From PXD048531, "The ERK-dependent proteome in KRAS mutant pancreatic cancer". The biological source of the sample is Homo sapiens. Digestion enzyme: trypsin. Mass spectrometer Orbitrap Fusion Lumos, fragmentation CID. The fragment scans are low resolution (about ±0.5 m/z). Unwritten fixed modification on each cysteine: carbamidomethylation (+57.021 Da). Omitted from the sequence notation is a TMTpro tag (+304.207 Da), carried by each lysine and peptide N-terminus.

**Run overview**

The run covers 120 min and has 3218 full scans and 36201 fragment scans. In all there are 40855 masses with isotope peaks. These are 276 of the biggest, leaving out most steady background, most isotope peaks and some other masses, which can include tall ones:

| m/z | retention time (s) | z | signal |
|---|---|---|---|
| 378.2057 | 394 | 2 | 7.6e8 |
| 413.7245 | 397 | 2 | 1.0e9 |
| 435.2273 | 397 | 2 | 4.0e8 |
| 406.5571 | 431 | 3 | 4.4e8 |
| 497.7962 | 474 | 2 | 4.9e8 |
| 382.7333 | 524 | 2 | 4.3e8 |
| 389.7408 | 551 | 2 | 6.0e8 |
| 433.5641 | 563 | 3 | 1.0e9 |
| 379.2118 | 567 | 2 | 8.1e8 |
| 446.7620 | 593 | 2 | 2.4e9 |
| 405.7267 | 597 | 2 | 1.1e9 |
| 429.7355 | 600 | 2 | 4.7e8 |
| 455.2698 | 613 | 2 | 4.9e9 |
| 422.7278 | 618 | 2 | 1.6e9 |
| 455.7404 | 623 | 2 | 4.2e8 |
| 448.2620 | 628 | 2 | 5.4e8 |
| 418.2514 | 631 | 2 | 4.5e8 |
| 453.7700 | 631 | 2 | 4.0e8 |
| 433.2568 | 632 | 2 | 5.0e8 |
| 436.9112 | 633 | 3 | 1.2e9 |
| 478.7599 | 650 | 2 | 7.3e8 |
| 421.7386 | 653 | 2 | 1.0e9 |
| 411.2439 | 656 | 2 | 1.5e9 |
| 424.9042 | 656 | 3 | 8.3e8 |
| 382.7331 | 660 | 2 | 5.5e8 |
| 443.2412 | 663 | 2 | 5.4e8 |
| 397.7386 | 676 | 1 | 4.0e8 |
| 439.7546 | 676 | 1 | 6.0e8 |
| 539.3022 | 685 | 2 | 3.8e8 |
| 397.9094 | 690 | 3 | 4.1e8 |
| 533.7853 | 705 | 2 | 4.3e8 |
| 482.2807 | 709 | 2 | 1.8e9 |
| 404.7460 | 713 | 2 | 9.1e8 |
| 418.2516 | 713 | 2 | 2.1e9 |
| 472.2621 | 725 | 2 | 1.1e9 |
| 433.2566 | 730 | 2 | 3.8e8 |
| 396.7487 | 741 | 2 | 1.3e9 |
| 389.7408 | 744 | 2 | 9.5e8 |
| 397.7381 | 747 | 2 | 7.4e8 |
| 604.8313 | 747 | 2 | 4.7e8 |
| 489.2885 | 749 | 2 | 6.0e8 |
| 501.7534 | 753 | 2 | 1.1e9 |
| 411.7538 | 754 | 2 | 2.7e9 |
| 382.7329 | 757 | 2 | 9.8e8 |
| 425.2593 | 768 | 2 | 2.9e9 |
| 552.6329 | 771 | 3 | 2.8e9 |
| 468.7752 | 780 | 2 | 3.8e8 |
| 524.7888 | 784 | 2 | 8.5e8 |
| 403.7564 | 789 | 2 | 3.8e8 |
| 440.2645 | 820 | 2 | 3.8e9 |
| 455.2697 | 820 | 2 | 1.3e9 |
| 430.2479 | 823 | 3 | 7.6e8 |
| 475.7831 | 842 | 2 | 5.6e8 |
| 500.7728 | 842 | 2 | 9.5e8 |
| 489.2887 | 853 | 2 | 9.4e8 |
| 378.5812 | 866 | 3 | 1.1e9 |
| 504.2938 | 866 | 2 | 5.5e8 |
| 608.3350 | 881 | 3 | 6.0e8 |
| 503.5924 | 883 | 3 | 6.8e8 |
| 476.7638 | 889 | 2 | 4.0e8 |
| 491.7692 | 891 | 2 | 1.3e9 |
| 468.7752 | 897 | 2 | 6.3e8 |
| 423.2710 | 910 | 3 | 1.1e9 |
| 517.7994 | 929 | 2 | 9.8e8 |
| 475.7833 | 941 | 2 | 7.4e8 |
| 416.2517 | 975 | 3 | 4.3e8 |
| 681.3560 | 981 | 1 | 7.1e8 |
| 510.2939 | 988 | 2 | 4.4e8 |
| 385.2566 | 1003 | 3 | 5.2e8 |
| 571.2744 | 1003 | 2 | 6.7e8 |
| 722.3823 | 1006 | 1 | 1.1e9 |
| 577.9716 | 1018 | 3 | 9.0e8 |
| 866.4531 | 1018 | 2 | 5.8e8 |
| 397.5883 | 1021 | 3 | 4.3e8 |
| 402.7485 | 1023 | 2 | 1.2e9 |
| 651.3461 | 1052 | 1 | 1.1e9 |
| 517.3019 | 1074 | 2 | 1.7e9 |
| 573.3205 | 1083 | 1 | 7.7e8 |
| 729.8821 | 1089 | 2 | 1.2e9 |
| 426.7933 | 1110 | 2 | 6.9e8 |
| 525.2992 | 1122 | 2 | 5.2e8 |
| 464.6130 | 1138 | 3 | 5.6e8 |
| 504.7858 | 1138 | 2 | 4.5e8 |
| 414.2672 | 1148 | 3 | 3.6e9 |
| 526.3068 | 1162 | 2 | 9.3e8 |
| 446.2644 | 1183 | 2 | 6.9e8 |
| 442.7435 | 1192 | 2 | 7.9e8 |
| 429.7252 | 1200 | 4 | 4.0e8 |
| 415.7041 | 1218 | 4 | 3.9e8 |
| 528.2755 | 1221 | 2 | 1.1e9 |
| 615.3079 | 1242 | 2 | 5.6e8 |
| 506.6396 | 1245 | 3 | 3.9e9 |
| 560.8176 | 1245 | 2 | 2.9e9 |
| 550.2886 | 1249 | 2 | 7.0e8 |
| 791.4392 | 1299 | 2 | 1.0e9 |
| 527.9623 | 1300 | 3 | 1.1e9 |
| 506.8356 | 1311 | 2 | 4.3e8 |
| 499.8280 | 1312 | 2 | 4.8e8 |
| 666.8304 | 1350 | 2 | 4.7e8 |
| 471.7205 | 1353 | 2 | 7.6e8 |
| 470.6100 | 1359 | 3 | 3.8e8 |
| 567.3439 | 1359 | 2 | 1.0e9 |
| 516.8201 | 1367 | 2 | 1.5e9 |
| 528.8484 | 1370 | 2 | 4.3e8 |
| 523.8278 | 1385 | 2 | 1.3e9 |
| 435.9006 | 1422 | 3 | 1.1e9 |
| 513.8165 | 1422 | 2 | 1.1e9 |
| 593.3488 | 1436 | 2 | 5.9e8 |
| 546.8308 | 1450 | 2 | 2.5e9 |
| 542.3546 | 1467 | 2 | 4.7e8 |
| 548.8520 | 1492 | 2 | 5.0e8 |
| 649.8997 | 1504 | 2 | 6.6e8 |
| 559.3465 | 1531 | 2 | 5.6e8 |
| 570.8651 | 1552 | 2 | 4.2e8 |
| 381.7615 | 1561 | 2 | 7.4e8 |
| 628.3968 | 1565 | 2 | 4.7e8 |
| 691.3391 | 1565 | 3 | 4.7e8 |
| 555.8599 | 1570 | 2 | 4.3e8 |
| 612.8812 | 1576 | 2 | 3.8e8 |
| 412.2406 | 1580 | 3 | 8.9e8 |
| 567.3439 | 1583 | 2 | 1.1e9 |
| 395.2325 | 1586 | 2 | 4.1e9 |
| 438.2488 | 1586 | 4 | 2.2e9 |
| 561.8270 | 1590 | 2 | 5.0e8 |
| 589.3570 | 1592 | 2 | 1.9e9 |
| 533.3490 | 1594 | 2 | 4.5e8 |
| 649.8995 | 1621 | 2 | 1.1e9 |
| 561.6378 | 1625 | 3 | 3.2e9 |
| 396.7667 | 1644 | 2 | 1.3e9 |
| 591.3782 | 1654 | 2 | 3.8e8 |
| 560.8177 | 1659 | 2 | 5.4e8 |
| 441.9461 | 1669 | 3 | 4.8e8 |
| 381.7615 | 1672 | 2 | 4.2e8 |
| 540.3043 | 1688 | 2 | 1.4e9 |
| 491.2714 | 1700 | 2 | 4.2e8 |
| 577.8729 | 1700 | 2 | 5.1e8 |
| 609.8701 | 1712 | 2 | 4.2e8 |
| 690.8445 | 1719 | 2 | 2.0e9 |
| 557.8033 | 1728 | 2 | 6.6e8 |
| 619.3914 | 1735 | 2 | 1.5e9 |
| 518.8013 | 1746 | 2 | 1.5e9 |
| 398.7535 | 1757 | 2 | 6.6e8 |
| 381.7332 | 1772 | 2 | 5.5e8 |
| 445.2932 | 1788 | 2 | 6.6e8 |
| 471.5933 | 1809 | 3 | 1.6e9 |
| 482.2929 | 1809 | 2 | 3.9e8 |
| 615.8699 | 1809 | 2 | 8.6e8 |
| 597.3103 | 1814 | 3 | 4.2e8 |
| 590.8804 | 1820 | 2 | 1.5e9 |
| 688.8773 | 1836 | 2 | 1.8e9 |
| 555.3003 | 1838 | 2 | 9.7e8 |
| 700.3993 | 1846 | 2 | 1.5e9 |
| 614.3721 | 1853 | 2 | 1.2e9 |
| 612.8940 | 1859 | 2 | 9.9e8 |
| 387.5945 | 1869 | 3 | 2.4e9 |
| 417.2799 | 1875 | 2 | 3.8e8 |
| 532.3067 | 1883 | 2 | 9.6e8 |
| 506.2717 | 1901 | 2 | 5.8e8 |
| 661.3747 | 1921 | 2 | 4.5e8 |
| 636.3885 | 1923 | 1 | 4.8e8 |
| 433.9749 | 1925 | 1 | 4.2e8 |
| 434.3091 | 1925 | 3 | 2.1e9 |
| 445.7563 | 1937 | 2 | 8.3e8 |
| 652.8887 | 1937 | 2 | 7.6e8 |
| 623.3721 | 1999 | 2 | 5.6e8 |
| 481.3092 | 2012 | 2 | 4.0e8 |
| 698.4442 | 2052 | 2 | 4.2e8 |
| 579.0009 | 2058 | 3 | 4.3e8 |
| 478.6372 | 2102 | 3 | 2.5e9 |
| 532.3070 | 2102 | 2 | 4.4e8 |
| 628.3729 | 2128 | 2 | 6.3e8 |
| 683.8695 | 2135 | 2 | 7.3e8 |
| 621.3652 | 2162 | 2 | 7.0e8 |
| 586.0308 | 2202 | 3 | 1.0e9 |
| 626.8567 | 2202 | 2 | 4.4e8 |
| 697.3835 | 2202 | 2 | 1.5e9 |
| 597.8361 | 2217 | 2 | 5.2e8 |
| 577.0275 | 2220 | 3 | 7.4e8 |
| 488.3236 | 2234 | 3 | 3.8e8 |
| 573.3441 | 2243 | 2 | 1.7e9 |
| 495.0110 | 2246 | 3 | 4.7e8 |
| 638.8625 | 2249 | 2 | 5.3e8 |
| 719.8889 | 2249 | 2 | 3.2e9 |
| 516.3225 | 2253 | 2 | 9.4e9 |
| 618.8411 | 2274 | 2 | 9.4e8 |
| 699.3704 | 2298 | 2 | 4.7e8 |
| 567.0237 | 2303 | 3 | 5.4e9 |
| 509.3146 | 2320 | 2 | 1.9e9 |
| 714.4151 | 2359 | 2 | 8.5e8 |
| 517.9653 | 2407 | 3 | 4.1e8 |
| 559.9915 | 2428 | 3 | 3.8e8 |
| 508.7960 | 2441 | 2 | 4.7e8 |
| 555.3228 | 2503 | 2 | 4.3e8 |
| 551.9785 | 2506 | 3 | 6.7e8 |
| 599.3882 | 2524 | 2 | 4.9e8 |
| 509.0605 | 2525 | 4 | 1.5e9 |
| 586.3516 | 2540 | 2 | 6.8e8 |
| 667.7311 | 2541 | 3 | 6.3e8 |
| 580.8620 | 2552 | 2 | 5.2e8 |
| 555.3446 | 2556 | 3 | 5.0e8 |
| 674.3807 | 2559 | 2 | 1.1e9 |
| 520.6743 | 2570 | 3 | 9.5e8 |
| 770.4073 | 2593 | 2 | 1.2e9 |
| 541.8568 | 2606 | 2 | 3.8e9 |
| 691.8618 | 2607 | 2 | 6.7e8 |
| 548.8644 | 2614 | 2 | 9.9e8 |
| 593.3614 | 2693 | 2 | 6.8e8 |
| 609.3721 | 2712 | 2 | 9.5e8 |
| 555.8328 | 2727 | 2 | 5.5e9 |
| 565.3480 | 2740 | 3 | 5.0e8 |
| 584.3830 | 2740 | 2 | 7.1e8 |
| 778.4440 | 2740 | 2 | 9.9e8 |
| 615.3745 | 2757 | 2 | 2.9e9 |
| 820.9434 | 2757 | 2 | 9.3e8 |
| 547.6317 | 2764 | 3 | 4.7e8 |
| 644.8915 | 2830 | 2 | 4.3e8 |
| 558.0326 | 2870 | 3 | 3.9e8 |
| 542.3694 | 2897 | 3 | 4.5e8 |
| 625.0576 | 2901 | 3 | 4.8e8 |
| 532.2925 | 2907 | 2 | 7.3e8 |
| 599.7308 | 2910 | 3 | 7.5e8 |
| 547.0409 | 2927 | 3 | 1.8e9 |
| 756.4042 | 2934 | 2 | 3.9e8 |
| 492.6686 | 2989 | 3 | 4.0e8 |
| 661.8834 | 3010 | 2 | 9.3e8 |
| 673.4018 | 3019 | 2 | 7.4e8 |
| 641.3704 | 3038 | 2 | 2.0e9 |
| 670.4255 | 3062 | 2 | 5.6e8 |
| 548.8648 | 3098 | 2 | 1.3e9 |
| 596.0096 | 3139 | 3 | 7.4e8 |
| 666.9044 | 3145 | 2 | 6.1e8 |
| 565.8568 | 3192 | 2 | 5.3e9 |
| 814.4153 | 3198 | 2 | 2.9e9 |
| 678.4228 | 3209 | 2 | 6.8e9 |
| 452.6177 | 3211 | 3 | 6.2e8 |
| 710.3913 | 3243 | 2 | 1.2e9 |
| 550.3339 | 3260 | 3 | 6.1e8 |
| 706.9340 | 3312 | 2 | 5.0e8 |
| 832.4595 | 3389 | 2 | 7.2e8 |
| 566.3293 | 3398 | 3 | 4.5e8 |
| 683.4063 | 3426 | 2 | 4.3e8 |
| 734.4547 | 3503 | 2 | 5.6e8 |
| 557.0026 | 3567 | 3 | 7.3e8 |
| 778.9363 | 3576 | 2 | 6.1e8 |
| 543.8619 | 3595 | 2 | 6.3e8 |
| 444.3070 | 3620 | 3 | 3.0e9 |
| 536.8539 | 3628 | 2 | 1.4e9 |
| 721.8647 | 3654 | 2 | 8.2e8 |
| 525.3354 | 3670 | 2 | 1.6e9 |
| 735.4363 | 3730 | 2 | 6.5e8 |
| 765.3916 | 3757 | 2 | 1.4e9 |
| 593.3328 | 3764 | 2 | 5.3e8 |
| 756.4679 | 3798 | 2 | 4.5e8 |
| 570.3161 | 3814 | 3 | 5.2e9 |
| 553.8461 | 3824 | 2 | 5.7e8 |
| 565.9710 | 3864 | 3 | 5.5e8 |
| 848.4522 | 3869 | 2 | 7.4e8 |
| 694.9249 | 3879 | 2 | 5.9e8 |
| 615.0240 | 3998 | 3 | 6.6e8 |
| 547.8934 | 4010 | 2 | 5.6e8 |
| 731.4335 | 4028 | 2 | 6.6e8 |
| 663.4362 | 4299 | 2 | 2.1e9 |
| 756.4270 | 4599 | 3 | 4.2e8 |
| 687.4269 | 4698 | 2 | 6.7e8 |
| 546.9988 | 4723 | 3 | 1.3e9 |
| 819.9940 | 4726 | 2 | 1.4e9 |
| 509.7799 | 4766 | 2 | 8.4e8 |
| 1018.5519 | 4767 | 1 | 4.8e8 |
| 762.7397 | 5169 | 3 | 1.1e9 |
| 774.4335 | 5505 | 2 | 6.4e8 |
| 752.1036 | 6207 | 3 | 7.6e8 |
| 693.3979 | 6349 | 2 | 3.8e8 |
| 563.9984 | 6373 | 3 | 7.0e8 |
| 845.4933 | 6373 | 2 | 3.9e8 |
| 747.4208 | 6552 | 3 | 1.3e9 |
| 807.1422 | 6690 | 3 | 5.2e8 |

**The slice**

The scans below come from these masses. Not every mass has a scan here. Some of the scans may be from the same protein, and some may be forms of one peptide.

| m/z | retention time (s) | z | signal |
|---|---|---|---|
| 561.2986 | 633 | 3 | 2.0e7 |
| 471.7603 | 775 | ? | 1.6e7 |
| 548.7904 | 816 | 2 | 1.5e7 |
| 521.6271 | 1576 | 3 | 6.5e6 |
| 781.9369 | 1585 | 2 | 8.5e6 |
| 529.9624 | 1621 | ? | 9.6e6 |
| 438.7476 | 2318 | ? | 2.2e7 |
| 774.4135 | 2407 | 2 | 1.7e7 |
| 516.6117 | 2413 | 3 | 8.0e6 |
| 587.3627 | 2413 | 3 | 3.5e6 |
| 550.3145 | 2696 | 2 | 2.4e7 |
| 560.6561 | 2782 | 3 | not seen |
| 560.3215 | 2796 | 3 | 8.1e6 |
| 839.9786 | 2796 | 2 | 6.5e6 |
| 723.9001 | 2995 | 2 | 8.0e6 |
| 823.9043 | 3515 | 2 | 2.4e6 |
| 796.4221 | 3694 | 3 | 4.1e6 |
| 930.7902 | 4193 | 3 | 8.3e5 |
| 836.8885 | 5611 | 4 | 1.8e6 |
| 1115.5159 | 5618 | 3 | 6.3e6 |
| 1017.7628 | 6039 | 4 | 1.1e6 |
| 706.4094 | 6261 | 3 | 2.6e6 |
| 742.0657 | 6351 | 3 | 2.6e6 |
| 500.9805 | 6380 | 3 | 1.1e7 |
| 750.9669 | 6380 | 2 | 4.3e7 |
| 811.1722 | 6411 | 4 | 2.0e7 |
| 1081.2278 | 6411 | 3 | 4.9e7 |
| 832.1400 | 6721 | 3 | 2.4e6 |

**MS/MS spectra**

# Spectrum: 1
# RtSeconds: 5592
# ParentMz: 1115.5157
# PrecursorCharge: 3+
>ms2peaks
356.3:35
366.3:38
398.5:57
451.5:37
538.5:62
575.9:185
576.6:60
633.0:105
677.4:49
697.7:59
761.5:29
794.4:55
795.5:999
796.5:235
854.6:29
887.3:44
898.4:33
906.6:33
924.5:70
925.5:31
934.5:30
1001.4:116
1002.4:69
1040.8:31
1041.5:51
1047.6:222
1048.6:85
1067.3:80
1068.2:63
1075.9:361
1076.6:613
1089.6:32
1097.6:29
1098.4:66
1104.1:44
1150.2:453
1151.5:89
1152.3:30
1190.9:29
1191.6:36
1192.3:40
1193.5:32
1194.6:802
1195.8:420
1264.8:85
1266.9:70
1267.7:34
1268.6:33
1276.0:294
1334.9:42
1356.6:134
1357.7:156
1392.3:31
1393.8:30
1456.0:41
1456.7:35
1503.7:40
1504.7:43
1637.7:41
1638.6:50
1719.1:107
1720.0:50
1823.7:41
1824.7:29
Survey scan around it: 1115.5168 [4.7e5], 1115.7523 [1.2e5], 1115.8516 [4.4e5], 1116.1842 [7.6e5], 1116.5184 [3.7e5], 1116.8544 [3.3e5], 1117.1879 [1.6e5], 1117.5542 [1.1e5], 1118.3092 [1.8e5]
Top hit: EEGGPCLFPGSDSWQENPEEPCSK
Certainty: high, 99%
Annotated peaks:
y(2)	538.5
y(4)	795.5
y(4)²⁺	398.5
y(5)	924.5
y(7)²⁺	575.9
y(8)	1264.8
y(8)²⁺	633.0
y(9)	1393.8
y(10)²⁺	761.5
y(11)²⁺	854.6
y(16)²⁺	1075.9
y(20)²⁺	1334.9
b(4)	677.4
b(6)	934.5
b(7)	1047.6
b(8)	1194.6
b(13)	1637.7
b(20)²⁺	1276.0
y(10)-H2O	1503.7
y(10)-NH3	1504.7
y(16)-H2O²⁺ or y(16)-NH3²⁺	1067.3
y(4)+i	796.5
y(5)+i	925.5
b(7)+i	1048.6
b(13)+i	1638.6

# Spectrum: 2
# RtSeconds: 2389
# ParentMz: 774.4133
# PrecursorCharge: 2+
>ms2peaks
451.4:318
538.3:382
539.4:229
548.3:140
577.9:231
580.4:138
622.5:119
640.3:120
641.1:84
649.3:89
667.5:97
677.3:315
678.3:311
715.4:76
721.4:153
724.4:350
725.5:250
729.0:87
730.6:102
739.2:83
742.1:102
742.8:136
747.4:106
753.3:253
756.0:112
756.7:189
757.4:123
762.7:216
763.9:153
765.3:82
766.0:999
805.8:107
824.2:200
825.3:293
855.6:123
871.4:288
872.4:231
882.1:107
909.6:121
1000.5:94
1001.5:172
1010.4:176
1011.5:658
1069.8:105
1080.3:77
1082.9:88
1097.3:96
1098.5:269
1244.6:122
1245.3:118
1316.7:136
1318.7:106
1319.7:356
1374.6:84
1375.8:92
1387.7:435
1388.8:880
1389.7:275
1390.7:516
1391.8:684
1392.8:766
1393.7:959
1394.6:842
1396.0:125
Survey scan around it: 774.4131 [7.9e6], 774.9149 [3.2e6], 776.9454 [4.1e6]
Top hit: GGEEFGESK
Certainty: high, 99%
Annotated peaks:
y(1)	451.4
y(2)	538.3
y(4)	724.4
y(5)	871.4
y(6)	1000.5
b(3)	548.3
b(4)	677.3
b(7)	1010.4
b(8)	1097.3
y(3)-H2O or a(4)	649.3
parent-H2O²⁺	765.3

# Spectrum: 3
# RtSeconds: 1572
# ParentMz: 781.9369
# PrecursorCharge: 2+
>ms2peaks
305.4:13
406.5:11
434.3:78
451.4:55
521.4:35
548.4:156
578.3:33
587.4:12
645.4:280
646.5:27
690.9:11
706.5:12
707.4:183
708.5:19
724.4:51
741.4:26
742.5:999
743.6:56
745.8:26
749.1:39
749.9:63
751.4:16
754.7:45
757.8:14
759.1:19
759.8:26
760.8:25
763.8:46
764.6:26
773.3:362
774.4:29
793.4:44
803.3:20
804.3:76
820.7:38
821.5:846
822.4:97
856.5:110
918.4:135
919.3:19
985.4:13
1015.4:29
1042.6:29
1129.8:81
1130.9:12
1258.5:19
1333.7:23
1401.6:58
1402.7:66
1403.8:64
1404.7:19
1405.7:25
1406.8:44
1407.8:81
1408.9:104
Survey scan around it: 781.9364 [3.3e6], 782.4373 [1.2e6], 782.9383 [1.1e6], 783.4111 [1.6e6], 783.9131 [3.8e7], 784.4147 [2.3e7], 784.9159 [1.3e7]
Top hit: ESGENPPPK
Certainty: high, 99%
Annotated peaks:
y(1)	451.4
y(2)	548.4
y(3)	645.4
y(4)	742.5
y(5)	856.5
y(7)	1042.6
y(8)	1129.8
b(2)	521.4
b(3)	578.3
b(4)	707.4
b(5)	821.5
b(6)	918.4
b(7)	1015.4
b(5)-H2O	803.3
b(5)-NH3	804.3
a(5)	793.4
parent-H2O²⁺	773.3
y(3)+i	646.5
b(4)+i	708.5
y(4)+i	743.6
b(5)+i	822.4
b(6)+i	919.3
y(8)+i	1130.9

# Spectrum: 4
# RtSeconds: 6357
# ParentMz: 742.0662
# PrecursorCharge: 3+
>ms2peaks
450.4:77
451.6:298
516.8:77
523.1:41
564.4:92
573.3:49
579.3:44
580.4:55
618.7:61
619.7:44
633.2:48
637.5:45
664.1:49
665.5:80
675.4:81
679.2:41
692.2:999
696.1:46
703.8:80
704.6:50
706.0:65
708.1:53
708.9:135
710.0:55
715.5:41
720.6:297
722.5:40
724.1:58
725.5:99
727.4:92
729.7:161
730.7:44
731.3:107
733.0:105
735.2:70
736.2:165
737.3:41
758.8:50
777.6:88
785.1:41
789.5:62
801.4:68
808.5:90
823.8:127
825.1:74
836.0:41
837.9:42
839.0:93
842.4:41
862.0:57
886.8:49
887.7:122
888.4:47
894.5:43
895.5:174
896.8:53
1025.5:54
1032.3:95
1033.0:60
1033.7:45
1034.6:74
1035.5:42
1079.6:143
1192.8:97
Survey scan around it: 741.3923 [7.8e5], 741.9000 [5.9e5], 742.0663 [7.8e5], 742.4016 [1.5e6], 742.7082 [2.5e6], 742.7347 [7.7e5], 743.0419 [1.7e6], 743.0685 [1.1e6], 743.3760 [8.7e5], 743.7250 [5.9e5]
Top hit: LSQAFIDLHSAGNMLFR
Certainty: high, 99%
Annotated peaks:
y(7)	808.5
y(9)²⁺	516.8
b(7)	1079.6
b(8)	1192.8
b(9)²⁺	665.5
b(10)²⁺	708.9
y(10)-H2O²⁺	564.4
y(8) or b(14)²⁺	895.5

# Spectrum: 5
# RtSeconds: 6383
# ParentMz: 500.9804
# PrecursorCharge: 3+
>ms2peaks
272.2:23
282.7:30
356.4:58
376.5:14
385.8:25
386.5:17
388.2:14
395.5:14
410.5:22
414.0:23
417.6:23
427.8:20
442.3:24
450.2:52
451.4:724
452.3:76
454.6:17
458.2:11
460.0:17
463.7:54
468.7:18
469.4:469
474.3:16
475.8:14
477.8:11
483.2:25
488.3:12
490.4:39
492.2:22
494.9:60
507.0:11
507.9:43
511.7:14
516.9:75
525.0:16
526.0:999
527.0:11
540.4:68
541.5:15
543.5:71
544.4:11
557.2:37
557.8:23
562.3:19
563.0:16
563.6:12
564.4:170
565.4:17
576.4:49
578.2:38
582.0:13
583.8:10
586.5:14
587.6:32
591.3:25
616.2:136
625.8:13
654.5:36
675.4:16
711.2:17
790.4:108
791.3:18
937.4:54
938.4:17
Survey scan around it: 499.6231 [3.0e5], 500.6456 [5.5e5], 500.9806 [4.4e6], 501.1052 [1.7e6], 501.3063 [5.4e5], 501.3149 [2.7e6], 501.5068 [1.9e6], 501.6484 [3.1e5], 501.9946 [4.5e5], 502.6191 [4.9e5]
Top hit: GSLLDFLK
Certainty: fairly high, 85%
Other possibilities: SATLPYIK [very low, 10%]
Another sequence also explains some of the peaks.
Annotated peaks for the first candidate:
y(1)	451.4
y(2)	564.4
y(2)²⁺	282.7
y(4)²⁺	414.0
b(5)	790.4
b(6)	937.4
b(6)²⁺	469.4
b(7)²⁺	526.0
y(1)+i	452.3
y(2)+i	565.4
b(5)+i	791.3
b(6)+i	938.4

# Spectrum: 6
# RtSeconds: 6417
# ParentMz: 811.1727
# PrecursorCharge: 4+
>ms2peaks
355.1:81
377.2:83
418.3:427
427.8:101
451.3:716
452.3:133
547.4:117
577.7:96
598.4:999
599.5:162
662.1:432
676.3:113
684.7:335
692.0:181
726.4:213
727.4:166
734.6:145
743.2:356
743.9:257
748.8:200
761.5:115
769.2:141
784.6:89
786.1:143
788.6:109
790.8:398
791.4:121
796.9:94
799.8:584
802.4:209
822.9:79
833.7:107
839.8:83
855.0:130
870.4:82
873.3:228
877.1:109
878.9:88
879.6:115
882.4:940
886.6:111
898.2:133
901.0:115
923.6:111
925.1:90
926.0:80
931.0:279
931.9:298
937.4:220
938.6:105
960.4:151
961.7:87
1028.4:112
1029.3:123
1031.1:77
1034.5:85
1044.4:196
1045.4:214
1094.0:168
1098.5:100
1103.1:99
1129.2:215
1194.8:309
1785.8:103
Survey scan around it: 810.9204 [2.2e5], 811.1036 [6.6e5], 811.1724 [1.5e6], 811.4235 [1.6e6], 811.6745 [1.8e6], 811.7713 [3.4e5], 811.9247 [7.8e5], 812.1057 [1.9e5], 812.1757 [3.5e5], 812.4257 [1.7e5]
Top hit: LPSTGEGTQFYLFENVDNAQQFK
Certainty: high, 99%
Annotated peaks:
y(1)	451.3
y(2)	598.4
y(3)	726.4
y(4)²⁺	427.8
y(9)²⁺	684.7
y(11)²⁺	822.9
y(12)²⁺	878.9
y(13)²⁺	960.4
y(14)²⁺	1034.5
y(15)²⁺	1098.5
b(1)	418.3
b(10)²⁺	662.1
b(11)²⁺	743.2
b(12)²⁺	799.8
b(16)²⁺	1044.4
b(19)²⁺	1194.8
b(11)-H2O²⁺	734.6
b(12)-H2O²⁺	790.8
y(1)+i	452.3
y(2)+i	599.5

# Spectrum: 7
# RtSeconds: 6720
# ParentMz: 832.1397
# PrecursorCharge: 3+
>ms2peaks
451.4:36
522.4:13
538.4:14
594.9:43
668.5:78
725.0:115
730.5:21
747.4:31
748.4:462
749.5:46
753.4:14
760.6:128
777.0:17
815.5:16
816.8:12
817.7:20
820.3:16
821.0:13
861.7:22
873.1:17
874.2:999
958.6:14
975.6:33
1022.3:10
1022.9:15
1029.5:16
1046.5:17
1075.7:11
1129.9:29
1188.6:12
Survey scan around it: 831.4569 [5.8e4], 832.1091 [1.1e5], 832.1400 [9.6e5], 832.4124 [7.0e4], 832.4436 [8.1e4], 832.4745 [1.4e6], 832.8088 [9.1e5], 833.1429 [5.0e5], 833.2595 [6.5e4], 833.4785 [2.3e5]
Top hit: DDIQALDIFLANLPEAK
Certainty: high, 99%
Annotated peaks:
y(1)	451.4
y(4)	748.4
y(5)	861.7
y(6)	975.6
b(8)	1188.6
b(8)²⁺	594.9
b(9)²⁺	668.5
b(10)²⁺	725.0
b(11)²⁺	760.6
b(13)²⁺	874.2
y(4)-H2O	730.5
y(4)+i	749.5

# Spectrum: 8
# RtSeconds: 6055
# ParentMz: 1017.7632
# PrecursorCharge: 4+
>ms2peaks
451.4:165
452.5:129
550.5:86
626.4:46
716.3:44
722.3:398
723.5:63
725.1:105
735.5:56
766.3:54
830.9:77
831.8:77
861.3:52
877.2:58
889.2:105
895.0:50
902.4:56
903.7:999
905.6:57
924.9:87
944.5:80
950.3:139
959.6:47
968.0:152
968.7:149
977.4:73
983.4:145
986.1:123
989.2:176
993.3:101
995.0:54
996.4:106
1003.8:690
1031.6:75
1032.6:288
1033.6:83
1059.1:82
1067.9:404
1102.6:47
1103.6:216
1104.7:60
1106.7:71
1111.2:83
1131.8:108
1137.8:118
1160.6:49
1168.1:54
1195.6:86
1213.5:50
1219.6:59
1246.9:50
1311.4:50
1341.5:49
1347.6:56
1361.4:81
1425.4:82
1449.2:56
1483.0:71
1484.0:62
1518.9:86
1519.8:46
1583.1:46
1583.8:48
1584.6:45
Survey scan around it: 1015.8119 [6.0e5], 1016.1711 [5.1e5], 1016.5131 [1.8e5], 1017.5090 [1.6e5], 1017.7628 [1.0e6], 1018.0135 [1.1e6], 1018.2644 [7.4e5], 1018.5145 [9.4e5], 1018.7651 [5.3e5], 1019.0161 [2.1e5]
Top hit: GGSSEPGTELQTTEQQAGASASMAVDAVAEPANAVK
Certainty: high, 99%
Annotated peaks:
y(1)	451.4
y(2)	550.5
y(4)	735.5
y(6)	903.7
y(8)	1103.6
y(15)²⁺	889.2
y(16)²⁺	924.9
y(18)²⁺	1003.8
y(21)²⁺	1131.8
y(22)²⁺	1195.6
y(25)²⁺	1361.4
y(26)²⁺	1425.4
b(5)	722.3
b(8)	977.4
b(9)	1106.7
b(10)	1219.6
b(11)	1347.6
b(12)²⁺	725.1
b(20)²⁺	1111.2
b(29)²⁺	1518.9
b(8)-H2O	959.6
b(21)-H2O²⁺	1137.8
y(17)²⁺ or b(16)²⁺	968.0
y(20)²⁺ or b(19)²⁺	1067.9
b(5)+i	723.5
y(8)+i	1104.7

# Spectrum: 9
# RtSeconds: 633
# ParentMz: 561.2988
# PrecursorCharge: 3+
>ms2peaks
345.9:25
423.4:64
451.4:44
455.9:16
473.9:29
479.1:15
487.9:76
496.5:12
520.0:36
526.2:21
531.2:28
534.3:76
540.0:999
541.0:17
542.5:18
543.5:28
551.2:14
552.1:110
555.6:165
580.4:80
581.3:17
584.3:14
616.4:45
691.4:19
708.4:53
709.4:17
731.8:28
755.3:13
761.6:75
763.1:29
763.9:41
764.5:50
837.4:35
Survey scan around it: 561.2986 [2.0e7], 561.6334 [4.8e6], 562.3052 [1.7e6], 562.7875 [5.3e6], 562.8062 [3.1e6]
Top hit: M[+15.9949]EQQHQEK
Certainty: high, 99%
Annotated peaks:
y(1)	451.4
y(2)	580.4
y(3)	708.4
y(4)²⁺	423.4
b(4)	837.4
b(6)²⁺	552.1
parent-H2O³⁺	555.6

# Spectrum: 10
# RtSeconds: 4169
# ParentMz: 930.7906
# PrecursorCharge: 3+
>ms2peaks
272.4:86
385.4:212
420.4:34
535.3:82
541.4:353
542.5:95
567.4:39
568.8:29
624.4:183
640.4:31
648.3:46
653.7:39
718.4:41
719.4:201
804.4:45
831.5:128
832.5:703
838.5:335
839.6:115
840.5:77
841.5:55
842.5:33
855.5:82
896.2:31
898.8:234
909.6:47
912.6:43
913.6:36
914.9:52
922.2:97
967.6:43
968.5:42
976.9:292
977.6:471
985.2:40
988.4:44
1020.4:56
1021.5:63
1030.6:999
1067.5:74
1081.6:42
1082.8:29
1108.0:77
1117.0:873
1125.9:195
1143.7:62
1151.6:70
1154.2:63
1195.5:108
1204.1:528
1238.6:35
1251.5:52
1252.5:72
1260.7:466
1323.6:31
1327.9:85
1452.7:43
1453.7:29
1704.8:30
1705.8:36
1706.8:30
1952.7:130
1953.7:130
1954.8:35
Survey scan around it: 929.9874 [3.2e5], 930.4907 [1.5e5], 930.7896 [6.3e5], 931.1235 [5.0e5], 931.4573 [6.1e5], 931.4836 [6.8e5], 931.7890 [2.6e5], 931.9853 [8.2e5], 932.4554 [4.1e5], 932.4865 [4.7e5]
Top hit: TYSM[+15.9949]GGAYTAEQENEPTVGVIPR
Certainty: fairly high, 90%
Annotated peaks:
y(2)	272.4
y(3)	385.4
y(6)	640.4
y(8)	838.5
y(9)	967.6
y(10)	1081.6
b(7)	988.4
b(8)	1151.6
b(9)	1252.5
b(10)	1323.6
b(11)	1452.7
b(13)²⁺	855.5
b(14)²⁺	912.6
b(15)	1952.7
b(15)²⁺	976.9
b(18)²⁺	1125.9
b(19)²⁺	1154.2
a(5)	832.5
y(5) or a(2)	541.4
y(8)+i	839.6
b(11)+i	1453.7
b(15)+i	1953.7

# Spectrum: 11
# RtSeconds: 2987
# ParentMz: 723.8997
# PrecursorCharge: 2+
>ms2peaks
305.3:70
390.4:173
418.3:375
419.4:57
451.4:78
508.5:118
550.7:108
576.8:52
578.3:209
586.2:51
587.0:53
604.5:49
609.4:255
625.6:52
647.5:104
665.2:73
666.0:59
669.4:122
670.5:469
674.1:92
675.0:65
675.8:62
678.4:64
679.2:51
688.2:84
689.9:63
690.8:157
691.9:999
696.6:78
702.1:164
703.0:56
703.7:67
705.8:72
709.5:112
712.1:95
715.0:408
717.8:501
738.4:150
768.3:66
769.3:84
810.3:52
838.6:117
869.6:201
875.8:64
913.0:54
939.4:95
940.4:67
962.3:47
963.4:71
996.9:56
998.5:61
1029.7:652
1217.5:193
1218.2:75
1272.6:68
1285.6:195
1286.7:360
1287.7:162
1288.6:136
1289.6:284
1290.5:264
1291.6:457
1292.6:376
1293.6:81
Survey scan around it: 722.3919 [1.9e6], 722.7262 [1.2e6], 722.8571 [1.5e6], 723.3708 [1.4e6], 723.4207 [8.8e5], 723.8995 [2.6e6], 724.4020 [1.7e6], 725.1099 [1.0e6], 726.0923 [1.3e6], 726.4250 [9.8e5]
Top hit: ICMETGK
Certainty: high, 99%
Annotated peaks:
y(1)	451.4
y(2)	508.5
y(3)	609.4
y(4)	738.4
y(5)	869.6
y(6)	1029.7
b(1)	418.3
b(2)	578.3
b(3)	709.5
b(4)	838.6
b(5)	939.4
a(1)	390.4
parent-H2O²⁺	715.0
b(1)+i	419.4
b(5)+i	940.4

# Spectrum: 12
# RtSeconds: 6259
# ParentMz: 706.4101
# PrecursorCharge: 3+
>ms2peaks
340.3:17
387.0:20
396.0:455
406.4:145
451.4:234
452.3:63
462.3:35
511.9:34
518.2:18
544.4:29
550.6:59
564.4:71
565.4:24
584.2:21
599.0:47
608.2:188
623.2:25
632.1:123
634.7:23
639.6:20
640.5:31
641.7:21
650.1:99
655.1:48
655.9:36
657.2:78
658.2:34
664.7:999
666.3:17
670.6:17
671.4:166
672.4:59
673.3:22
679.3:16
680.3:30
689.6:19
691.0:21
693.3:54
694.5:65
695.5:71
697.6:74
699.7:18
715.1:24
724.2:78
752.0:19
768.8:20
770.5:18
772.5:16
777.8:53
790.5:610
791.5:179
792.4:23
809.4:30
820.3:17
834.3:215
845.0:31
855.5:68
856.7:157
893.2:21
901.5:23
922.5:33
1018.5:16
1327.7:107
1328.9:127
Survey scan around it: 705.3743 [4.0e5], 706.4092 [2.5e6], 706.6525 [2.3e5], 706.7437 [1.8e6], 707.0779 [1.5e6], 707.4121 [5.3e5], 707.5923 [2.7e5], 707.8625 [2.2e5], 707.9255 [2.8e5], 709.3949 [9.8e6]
Top hit: TPPAPSPFDLPELK
Certainty: high, 99%
Annotated peaks:
y(1)	451.4
y(2)	564.4
y(3)	693.3
y(4)	790.5
y(4)²⁺	396.0
y(8)²⁺	632.1
y(13)²⁺	856.7
b(1)	406.4
b(4)	671.4
b(6)	855.5
b(9)²⁺	608.2
b(10)	1327.7
b(10)²⁺	664.7
b(13)²⁺	834.3
y(2)+i	565.4
b(4)+i	672.4
y(4)+i	791.5

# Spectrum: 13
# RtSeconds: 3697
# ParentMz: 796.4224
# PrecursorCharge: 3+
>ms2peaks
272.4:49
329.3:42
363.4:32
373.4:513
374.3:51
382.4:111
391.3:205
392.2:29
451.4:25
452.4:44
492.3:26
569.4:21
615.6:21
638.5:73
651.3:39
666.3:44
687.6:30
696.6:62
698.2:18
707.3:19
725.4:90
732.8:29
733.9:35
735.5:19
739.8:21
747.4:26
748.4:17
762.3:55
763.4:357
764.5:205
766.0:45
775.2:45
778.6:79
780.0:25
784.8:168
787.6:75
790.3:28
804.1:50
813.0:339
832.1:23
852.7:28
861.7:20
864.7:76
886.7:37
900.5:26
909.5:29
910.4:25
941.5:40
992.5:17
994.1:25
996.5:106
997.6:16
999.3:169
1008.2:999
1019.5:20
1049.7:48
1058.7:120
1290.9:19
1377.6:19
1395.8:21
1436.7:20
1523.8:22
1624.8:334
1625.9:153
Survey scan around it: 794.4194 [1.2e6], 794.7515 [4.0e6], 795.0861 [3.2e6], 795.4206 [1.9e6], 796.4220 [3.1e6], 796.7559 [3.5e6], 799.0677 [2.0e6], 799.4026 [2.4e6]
Top hit: FSVSPSSPSSQQTPPPVTPR
Certainty: high, 99%
Annotated peaks:
y(2)	272.4
y(3)	373.4
y(5)	569.4
y(6)	666.3
y(7)	763.4
y(7)²⁺	382.4
y(8)	864.7
y(9)	992.5
y(13)²⁺	696.6
y(16)²⁺	832.1
b(1)	452.4
b(3)	638.5
b(4)	725.4
b(6)	909.5
b(7)	996.5
b(11)	1395.8
b(12)	1523.8
b(13)	1624.8
b(13)²⁺	813.0
b(17)²⁺	1008.2
b(18)²⁺	1058.7
b(13)-H2O²⁺	804.1
b(14)-H2O²⁺	852.7
b(17)-H2O²⁺	999.3
b(18)-H2O²⁺	1049.7
y(3)+i	374.3
y(7)+i	764.5
b(7)+i	997.6
b(13)+i	1625.9

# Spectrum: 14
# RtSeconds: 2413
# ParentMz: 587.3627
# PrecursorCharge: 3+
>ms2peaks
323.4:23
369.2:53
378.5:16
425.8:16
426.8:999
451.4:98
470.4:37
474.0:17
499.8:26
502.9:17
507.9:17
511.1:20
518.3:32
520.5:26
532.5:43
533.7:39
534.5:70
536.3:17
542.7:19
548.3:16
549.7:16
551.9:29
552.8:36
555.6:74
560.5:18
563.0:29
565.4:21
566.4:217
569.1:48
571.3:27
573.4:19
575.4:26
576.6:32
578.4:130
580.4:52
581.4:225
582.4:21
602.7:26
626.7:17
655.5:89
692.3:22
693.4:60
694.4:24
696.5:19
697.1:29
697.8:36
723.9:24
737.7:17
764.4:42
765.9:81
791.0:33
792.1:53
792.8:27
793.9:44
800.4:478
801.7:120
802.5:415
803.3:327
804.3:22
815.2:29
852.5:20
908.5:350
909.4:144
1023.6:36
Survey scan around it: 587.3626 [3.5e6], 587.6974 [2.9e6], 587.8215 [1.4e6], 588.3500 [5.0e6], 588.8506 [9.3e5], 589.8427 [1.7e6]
Top hit: KN[+0.9840]SGALEK
Certainty: high, 99%
Annotated peaks:
y(1)	451.4
y(2)	580.4
y(3)	693.4
y(4)	764.4
y(6)	908.5
y(7)	1023.6
b(2)	852.5
b(2)²⁺	426.8
b(5)²⁺	534.5
b(7)²⁺	655.5
parent-H2O³⁺	581.4
y(3)+i	694.4
y(6)+i	909.4

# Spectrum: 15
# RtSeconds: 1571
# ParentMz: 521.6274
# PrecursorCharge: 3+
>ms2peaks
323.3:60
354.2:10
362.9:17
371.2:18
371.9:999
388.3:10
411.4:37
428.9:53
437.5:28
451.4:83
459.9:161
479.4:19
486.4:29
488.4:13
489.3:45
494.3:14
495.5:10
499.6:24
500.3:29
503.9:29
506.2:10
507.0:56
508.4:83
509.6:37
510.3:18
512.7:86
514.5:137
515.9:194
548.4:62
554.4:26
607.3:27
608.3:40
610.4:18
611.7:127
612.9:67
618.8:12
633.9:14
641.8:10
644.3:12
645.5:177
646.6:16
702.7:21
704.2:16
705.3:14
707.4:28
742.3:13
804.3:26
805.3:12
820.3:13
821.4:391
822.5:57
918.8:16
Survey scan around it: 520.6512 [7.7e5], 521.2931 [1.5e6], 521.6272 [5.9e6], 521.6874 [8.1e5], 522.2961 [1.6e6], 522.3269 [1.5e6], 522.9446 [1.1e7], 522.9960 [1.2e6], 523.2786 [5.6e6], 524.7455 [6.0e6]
The same neutral mass as scan 3, in a different charge state and at about the same time. The peaks in common include that scan's b(4), b(5), y(1), y(2) and y(3).
Top hit: ESGENPPPK
Certainty: high, 99%
Annotated peaks:
y(1)	451.4
y(2)	548.4
y(3)	645.5
y(3)²⁺	323.3
y(4)²⁺	371.9
y(5)²⁺	428.9
b(4)	707.4
b(5)	821.4
b(5)²⁺	411.4
b(6)²⁺	459.9
b(7)²⁺	508.4
y(7)-H2O²⁺	512.7
parent-H2O³⁺	515.9
y(3)+i	646.6
b(5)+i	822.5

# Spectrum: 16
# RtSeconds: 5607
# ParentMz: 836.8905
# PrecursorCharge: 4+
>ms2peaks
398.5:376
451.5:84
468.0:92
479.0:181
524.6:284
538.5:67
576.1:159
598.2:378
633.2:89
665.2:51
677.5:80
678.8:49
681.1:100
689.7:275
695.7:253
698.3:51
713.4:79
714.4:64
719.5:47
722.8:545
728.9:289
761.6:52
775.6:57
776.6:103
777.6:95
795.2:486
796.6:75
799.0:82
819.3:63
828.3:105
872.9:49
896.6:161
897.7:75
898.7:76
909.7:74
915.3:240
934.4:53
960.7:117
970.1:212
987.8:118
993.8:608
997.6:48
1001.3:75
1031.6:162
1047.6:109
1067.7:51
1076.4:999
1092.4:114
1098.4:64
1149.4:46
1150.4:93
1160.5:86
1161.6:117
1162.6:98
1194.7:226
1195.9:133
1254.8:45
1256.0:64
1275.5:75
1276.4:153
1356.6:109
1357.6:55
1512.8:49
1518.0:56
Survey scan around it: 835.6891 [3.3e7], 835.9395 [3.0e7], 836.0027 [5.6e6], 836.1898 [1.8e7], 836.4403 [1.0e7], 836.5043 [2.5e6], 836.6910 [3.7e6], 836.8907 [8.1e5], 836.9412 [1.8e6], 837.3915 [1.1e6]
Same neutral mass as scan 1, in a different charge state and at about the same time. The peaks in common include that scan's b(20)²⁺, y(2), y(4), y(4)²⁺, y(7)²⁺, y(8)²⁺, y(10)²⁺ and y(16)²⁺.
Top hit: EEGGPCLFPGSDSWQENPEEPCSK
Certainty: high, 99%
Annotated peaks:
y(1)	451.5
y(2)	538.5
y(3)	698.3
y(4)	795.2
y(4)²⁺	398.5
y(7)²⁺	576.1
y(8)²⁺	633.2
y(10)²⁺	761.6
y(16)²⁺	1076.4
b(4)	677.5
b(6)	934.4
b(6)²⁺	468.0
b(7)	1047.6
b(7)²⁺	524.6
b(8)	1194.7
b(8)²⁺	598.2
b(13)²⁺	819.3
b(20)²⁺	1275.5

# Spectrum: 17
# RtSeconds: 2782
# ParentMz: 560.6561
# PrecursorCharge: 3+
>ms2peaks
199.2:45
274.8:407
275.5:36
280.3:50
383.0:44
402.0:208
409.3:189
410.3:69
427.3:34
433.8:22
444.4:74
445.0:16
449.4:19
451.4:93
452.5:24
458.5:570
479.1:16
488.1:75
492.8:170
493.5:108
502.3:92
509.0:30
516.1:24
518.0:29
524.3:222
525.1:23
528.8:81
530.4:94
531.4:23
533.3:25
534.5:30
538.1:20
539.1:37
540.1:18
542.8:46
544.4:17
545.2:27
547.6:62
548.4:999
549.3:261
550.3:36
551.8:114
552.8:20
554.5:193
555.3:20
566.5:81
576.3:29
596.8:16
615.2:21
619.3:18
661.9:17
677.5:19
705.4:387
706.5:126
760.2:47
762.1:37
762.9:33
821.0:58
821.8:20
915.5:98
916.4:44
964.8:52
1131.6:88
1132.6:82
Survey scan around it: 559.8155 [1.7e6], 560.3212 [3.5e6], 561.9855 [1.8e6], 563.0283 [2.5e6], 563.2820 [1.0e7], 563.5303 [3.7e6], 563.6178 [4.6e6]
Top hit: EAAEPLSEPK selected as M+1
Certainty: high, 99%
Annotated peaks:
y(1)	451.4
y(2)	548.4
y(2)²⁺	274.8
y(3)	677.5
b(3)	576.3
b(4)	705.4
b(5)²⁺	402.0
b(6)	915.5
b(6)²⁺	458.5
b(7)²⁺	502.3
b(8)	1131.6
b(8)²⁺	566.5
y(2)-H2O	530.4
b(7)-H2O²⁺	492.8
parent-H2O³⁺	554.5
y(1)+i	452.5
y(2)+i	549.3
b(4)+i	706.5
b(6)+i	916.4

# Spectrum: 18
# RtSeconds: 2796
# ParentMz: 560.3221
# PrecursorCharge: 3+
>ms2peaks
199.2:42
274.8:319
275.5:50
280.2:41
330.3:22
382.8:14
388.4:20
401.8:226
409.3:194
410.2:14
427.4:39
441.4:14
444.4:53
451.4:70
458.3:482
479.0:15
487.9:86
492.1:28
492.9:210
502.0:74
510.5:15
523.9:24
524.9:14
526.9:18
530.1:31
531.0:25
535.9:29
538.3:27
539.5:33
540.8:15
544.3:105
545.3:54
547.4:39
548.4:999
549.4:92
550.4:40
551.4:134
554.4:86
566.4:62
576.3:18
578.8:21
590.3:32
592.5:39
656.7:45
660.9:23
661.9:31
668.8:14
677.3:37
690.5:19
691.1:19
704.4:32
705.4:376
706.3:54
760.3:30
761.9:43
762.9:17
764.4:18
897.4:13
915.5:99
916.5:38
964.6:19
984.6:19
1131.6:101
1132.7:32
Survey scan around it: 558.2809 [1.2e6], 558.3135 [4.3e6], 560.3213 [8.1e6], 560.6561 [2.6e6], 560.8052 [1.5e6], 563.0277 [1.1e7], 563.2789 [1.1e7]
Top hit: EAAEPLSEPK
Certainty: high, 99%
Annotated peaks:
y(1)	451.4
y(2)	548.4
y(2)²⁺	274.8
y(6)²⁺	487.9
b(3)	576.3
b(4)	705.4
b(5)²⁺	401.8
b(6)	915.5
b(6)²⁺	458.3
b(7)²⁺	502.0
b(8)	1131.6
b(8)²⁺	566.4
y(8)-H2O²⁺	578.8
b(7)-H2O²⁺	492.9
parent-H2O³⁺	554.4
y(2)+i	549.4
b(4)+i	706.3
b(6)+i	916.5
b(8)+i	1132.7

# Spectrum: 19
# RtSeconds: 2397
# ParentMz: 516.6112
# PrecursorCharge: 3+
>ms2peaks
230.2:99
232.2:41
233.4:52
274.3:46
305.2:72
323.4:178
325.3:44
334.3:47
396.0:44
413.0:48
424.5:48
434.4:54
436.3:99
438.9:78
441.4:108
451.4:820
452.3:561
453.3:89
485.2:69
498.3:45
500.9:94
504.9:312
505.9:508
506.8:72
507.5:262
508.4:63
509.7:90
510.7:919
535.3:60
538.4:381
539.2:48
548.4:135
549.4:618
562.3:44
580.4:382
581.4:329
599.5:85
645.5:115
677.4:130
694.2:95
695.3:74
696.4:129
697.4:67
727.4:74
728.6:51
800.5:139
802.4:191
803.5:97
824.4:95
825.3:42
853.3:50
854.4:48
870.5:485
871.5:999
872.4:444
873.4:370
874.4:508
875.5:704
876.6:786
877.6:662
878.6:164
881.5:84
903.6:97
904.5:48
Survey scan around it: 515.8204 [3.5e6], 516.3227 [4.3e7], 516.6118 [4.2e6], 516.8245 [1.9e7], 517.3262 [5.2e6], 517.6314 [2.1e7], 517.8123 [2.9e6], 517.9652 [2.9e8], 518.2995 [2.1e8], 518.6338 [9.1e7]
Same neutral mass as scan 2, at another charge and at about the same time. Shared peaks include that scan's b(3), b(4), y(1), y(2) and y(5).
Top hit: GGEEFGESK
Certainty: high, 99%
Annotated peaks:
y(1)	451.4
y(2)	538.4
y(5)	871.5
y(5)²⁺	436.3
y(6)²⁺	500.9
b(3)	548.4
b(4)	677.4
b(5)	824.4
b(6)	881.5
b(6)²⁺	441.4
b(7)²⁺	505.9
b(8)²⁺	549.4
y(1)-NH3	434.4
parent-H2O³⁺	510.7
b(5)+i	825.3
y(5)+i	872.4

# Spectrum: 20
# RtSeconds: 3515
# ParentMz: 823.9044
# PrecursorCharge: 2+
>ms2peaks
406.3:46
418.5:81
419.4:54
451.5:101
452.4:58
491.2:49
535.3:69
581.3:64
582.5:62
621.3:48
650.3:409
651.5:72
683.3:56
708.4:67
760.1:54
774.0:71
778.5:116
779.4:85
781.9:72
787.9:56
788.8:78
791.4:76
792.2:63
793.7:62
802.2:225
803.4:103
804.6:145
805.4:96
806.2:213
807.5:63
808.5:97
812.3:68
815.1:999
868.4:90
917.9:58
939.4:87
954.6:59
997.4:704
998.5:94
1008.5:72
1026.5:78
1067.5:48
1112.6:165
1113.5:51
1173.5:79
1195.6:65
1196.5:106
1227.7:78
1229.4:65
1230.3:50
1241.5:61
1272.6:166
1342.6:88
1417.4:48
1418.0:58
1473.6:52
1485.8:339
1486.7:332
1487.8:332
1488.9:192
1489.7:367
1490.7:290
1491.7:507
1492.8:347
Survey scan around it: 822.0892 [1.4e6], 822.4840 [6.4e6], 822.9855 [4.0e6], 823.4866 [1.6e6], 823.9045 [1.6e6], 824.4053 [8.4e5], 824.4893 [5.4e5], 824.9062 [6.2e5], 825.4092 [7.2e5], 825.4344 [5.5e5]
Top hit: TEDECSFVSLR
Certainty: high, 99%
Annotated peaks:
y(6)	708.4
y(7)	868.4
y(8)	997.4
y(9)	1112.6
y(10)	1241.5
b(1)	406.3
b(2)	535.3
b(3)	650.3
b(5)	939.4
b(6)	1026.5
b(7)	1173.5
b(8)	1272.6
b(6)-H2O	1008.5
parent-H2O²⁺	815.1
b(3)+i	651.5
y(8)+i	998.5
y(9)+i	1113.5

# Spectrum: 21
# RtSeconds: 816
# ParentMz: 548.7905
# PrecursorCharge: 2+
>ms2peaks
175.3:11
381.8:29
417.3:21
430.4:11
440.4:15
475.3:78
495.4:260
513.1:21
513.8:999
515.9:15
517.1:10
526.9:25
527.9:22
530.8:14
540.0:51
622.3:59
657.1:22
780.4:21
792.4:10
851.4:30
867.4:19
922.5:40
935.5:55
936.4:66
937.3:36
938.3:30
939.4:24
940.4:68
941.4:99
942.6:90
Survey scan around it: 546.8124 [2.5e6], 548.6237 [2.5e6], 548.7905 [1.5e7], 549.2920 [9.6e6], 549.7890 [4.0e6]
Top hit: GMEGTAAR
Certainty: fairly high, 90%
Annotated peaks:
b(3)	622.3
b(5)	780.4
b(6)	851.4
b(7)	922.5
parent-H2O²⁺	540.0

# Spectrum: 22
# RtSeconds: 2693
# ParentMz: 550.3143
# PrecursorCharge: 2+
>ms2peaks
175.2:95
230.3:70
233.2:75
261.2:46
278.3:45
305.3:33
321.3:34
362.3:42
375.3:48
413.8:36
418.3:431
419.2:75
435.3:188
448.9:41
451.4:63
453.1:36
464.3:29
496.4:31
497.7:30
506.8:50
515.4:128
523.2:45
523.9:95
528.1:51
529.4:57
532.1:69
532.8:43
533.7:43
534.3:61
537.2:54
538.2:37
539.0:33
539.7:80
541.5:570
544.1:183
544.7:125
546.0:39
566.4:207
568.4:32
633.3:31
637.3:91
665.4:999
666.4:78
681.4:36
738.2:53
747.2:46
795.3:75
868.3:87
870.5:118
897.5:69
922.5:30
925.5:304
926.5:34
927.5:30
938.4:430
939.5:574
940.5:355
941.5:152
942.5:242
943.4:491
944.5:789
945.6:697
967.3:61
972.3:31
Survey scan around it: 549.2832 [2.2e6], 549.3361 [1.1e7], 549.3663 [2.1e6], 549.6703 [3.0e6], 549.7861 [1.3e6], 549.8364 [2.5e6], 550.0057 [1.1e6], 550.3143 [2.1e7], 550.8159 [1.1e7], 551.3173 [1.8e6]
Top hit: GGFVPYR
Certainty: high, 98%
Annotated peaks:
y(1)	175.2
y(3)	435.3
y(4)	534.3
y(5)	681.4
b(1)	362.3
b(3)	566.4
b(4)	665.4
b(6)	925.5
y(3)-NH3	418.3
a(4)	637.3
a(6)	897.5
parent-H2O²⁺	541.5
b(4)+i	666.4
b(6)+i	926.5

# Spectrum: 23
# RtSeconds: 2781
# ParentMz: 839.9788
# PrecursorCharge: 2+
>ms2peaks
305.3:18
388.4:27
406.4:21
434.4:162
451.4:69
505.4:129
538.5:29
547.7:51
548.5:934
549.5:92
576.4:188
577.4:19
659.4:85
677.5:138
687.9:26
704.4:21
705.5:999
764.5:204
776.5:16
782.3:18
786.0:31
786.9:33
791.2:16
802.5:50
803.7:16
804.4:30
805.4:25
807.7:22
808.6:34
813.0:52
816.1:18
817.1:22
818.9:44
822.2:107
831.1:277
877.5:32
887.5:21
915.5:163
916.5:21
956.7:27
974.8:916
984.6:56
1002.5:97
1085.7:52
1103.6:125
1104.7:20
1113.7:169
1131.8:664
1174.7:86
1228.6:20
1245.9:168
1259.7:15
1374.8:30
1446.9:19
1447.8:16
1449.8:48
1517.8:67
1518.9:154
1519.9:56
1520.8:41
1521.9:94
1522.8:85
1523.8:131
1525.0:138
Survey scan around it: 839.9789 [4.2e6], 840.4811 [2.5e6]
The same neutral mass as scan 18, in a different charge state and at about the same time. Recurring here: that scan's b(3), b(4), b(6), b(8) and y(1).
Top hit: EAAEPLSEPK
Certainty: high, 99%
Annotated peaks:
y(1)	451.4
y(3)	677.5
y(4)	764.5
y(5)	877.5
y(6)	974.8
y(7)	1103.6
y(8)	1174.7
y(9)	1245.9
b(1)	434.4
b(2)	505.4
b(3)	576.4
b(4)	705.5
b(5)	802.5
b(6)	915.5
b(7)	1002.5
b(8)	1131.8
y(3)-H2O	659.4
y(6)-H2O	956.7
y(7)-H2O	1085.7
b(7)-H2O	984.6
b(8)-H2O	1113.7
a(1)	406.4
y(2) or a(3)	548.5
parent-H2O²⁺	831.1
b(3)+i	577.4
b(5)+i	803.7
b(6)+i	916.5
y(7)+i	1104.7

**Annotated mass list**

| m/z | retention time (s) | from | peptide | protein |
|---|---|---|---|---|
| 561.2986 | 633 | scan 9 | M[+15.9949]EQQHQEK | KIF4A (or a close relative) |
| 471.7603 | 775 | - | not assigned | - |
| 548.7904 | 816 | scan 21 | GMEGTAAR | KIF4A |
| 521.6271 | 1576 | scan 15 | ESGENPPPK | KIF4A |
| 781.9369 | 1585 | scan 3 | ESGENPPPK | KIF4A |
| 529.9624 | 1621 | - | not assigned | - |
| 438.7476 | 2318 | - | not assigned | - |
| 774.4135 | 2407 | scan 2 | GGEEFGESK | RNF213 |
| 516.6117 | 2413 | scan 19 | GGEEFGESK | RNF213 |
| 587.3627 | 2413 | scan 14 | KN[+0.9840]SGALEK | HMOX2 |
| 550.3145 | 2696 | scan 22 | GGFVPYR | KIF4A |
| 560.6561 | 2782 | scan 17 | EAAEPLSEPK selected as M+1 | RNF213 |
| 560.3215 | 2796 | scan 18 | EAAEPLSEPK | RNF213 |
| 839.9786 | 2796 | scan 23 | EAAEPLSEPK | RNF213 |
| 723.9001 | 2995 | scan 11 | ICMETGK | RNF213 |
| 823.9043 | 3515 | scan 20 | TEDECSFVSLR | RNF213 |
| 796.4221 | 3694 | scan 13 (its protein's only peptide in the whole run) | FSVSPSSPSSQQTPPPVTPR | DOCK1 (rests on one peptide) |
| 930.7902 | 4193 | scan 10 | TYSM[+15.9949]GGAYTAEQENEPTVGVIPR | KIF4A |
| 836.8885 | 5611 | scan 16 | EEGGPCLFPGSDSWQENPEEPCSK | RNF213 |
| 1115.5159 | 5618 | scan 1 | EEGGPCLFPGSDSWQENPEEPCSK | RNF213 |
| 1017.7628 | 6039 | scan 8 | GGSSEPGTELQTTEQQAGASASMAVDAVAEPANAVK | RNF213 |
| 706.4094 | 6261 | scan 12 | TPPAPSPFDLPELK | KIF4A |
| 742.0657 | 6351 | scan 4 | LSQAFIDLHSAGNMLFR | RNF213 |
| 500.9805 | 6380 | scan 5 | GSLLDFLK | YES1 (or a close relative) |
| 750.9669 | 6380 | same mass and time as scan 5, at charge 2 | GSLLDFLK | YES1 (or a close relative) |
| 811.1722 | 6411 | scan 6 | LPSTGEGTQFYLFENVDNAQQFK | HMOX2 |
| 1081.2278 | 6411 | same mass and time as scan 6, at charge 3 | LPSTGEGTQFYLFENVDNAQQFK | HMOX2 |
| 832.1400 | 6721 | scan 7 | DDIQALDIFLANLPEAK | RNF213 |

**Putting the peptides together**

- Scans 1, 2, 4, 7, 8, 11, 16, 17, 18, 19, 20 and 23: 8 peptides of E3 ubiquitin-protein ligase RNF213 (RNF213, Q63HN8). These scans cover residues 57-80, 248-283, 404-412, 1239-1248, 1619-1635, 2629-2639, 2991-3007 and 3092-3098 of its 5207 residues.
- Scans 3, 9, 10, 12, 15, 21 and 22: 6 peptides of Chromosome-associated kinesin KIF4A (KIF4A, O95239). These scans cover residues 95-117, 283-289, 735-742, 786-794, 923-930 and 1181-1194 of its 1232 residues. 1 of the peptides could also come from a close relative.
- Scans 6 and 14: 2 peptides of Heme oxygenase 2 (HMOX2, P30519). These scans cover residues 17-24 and 177-199 of its 316 residues.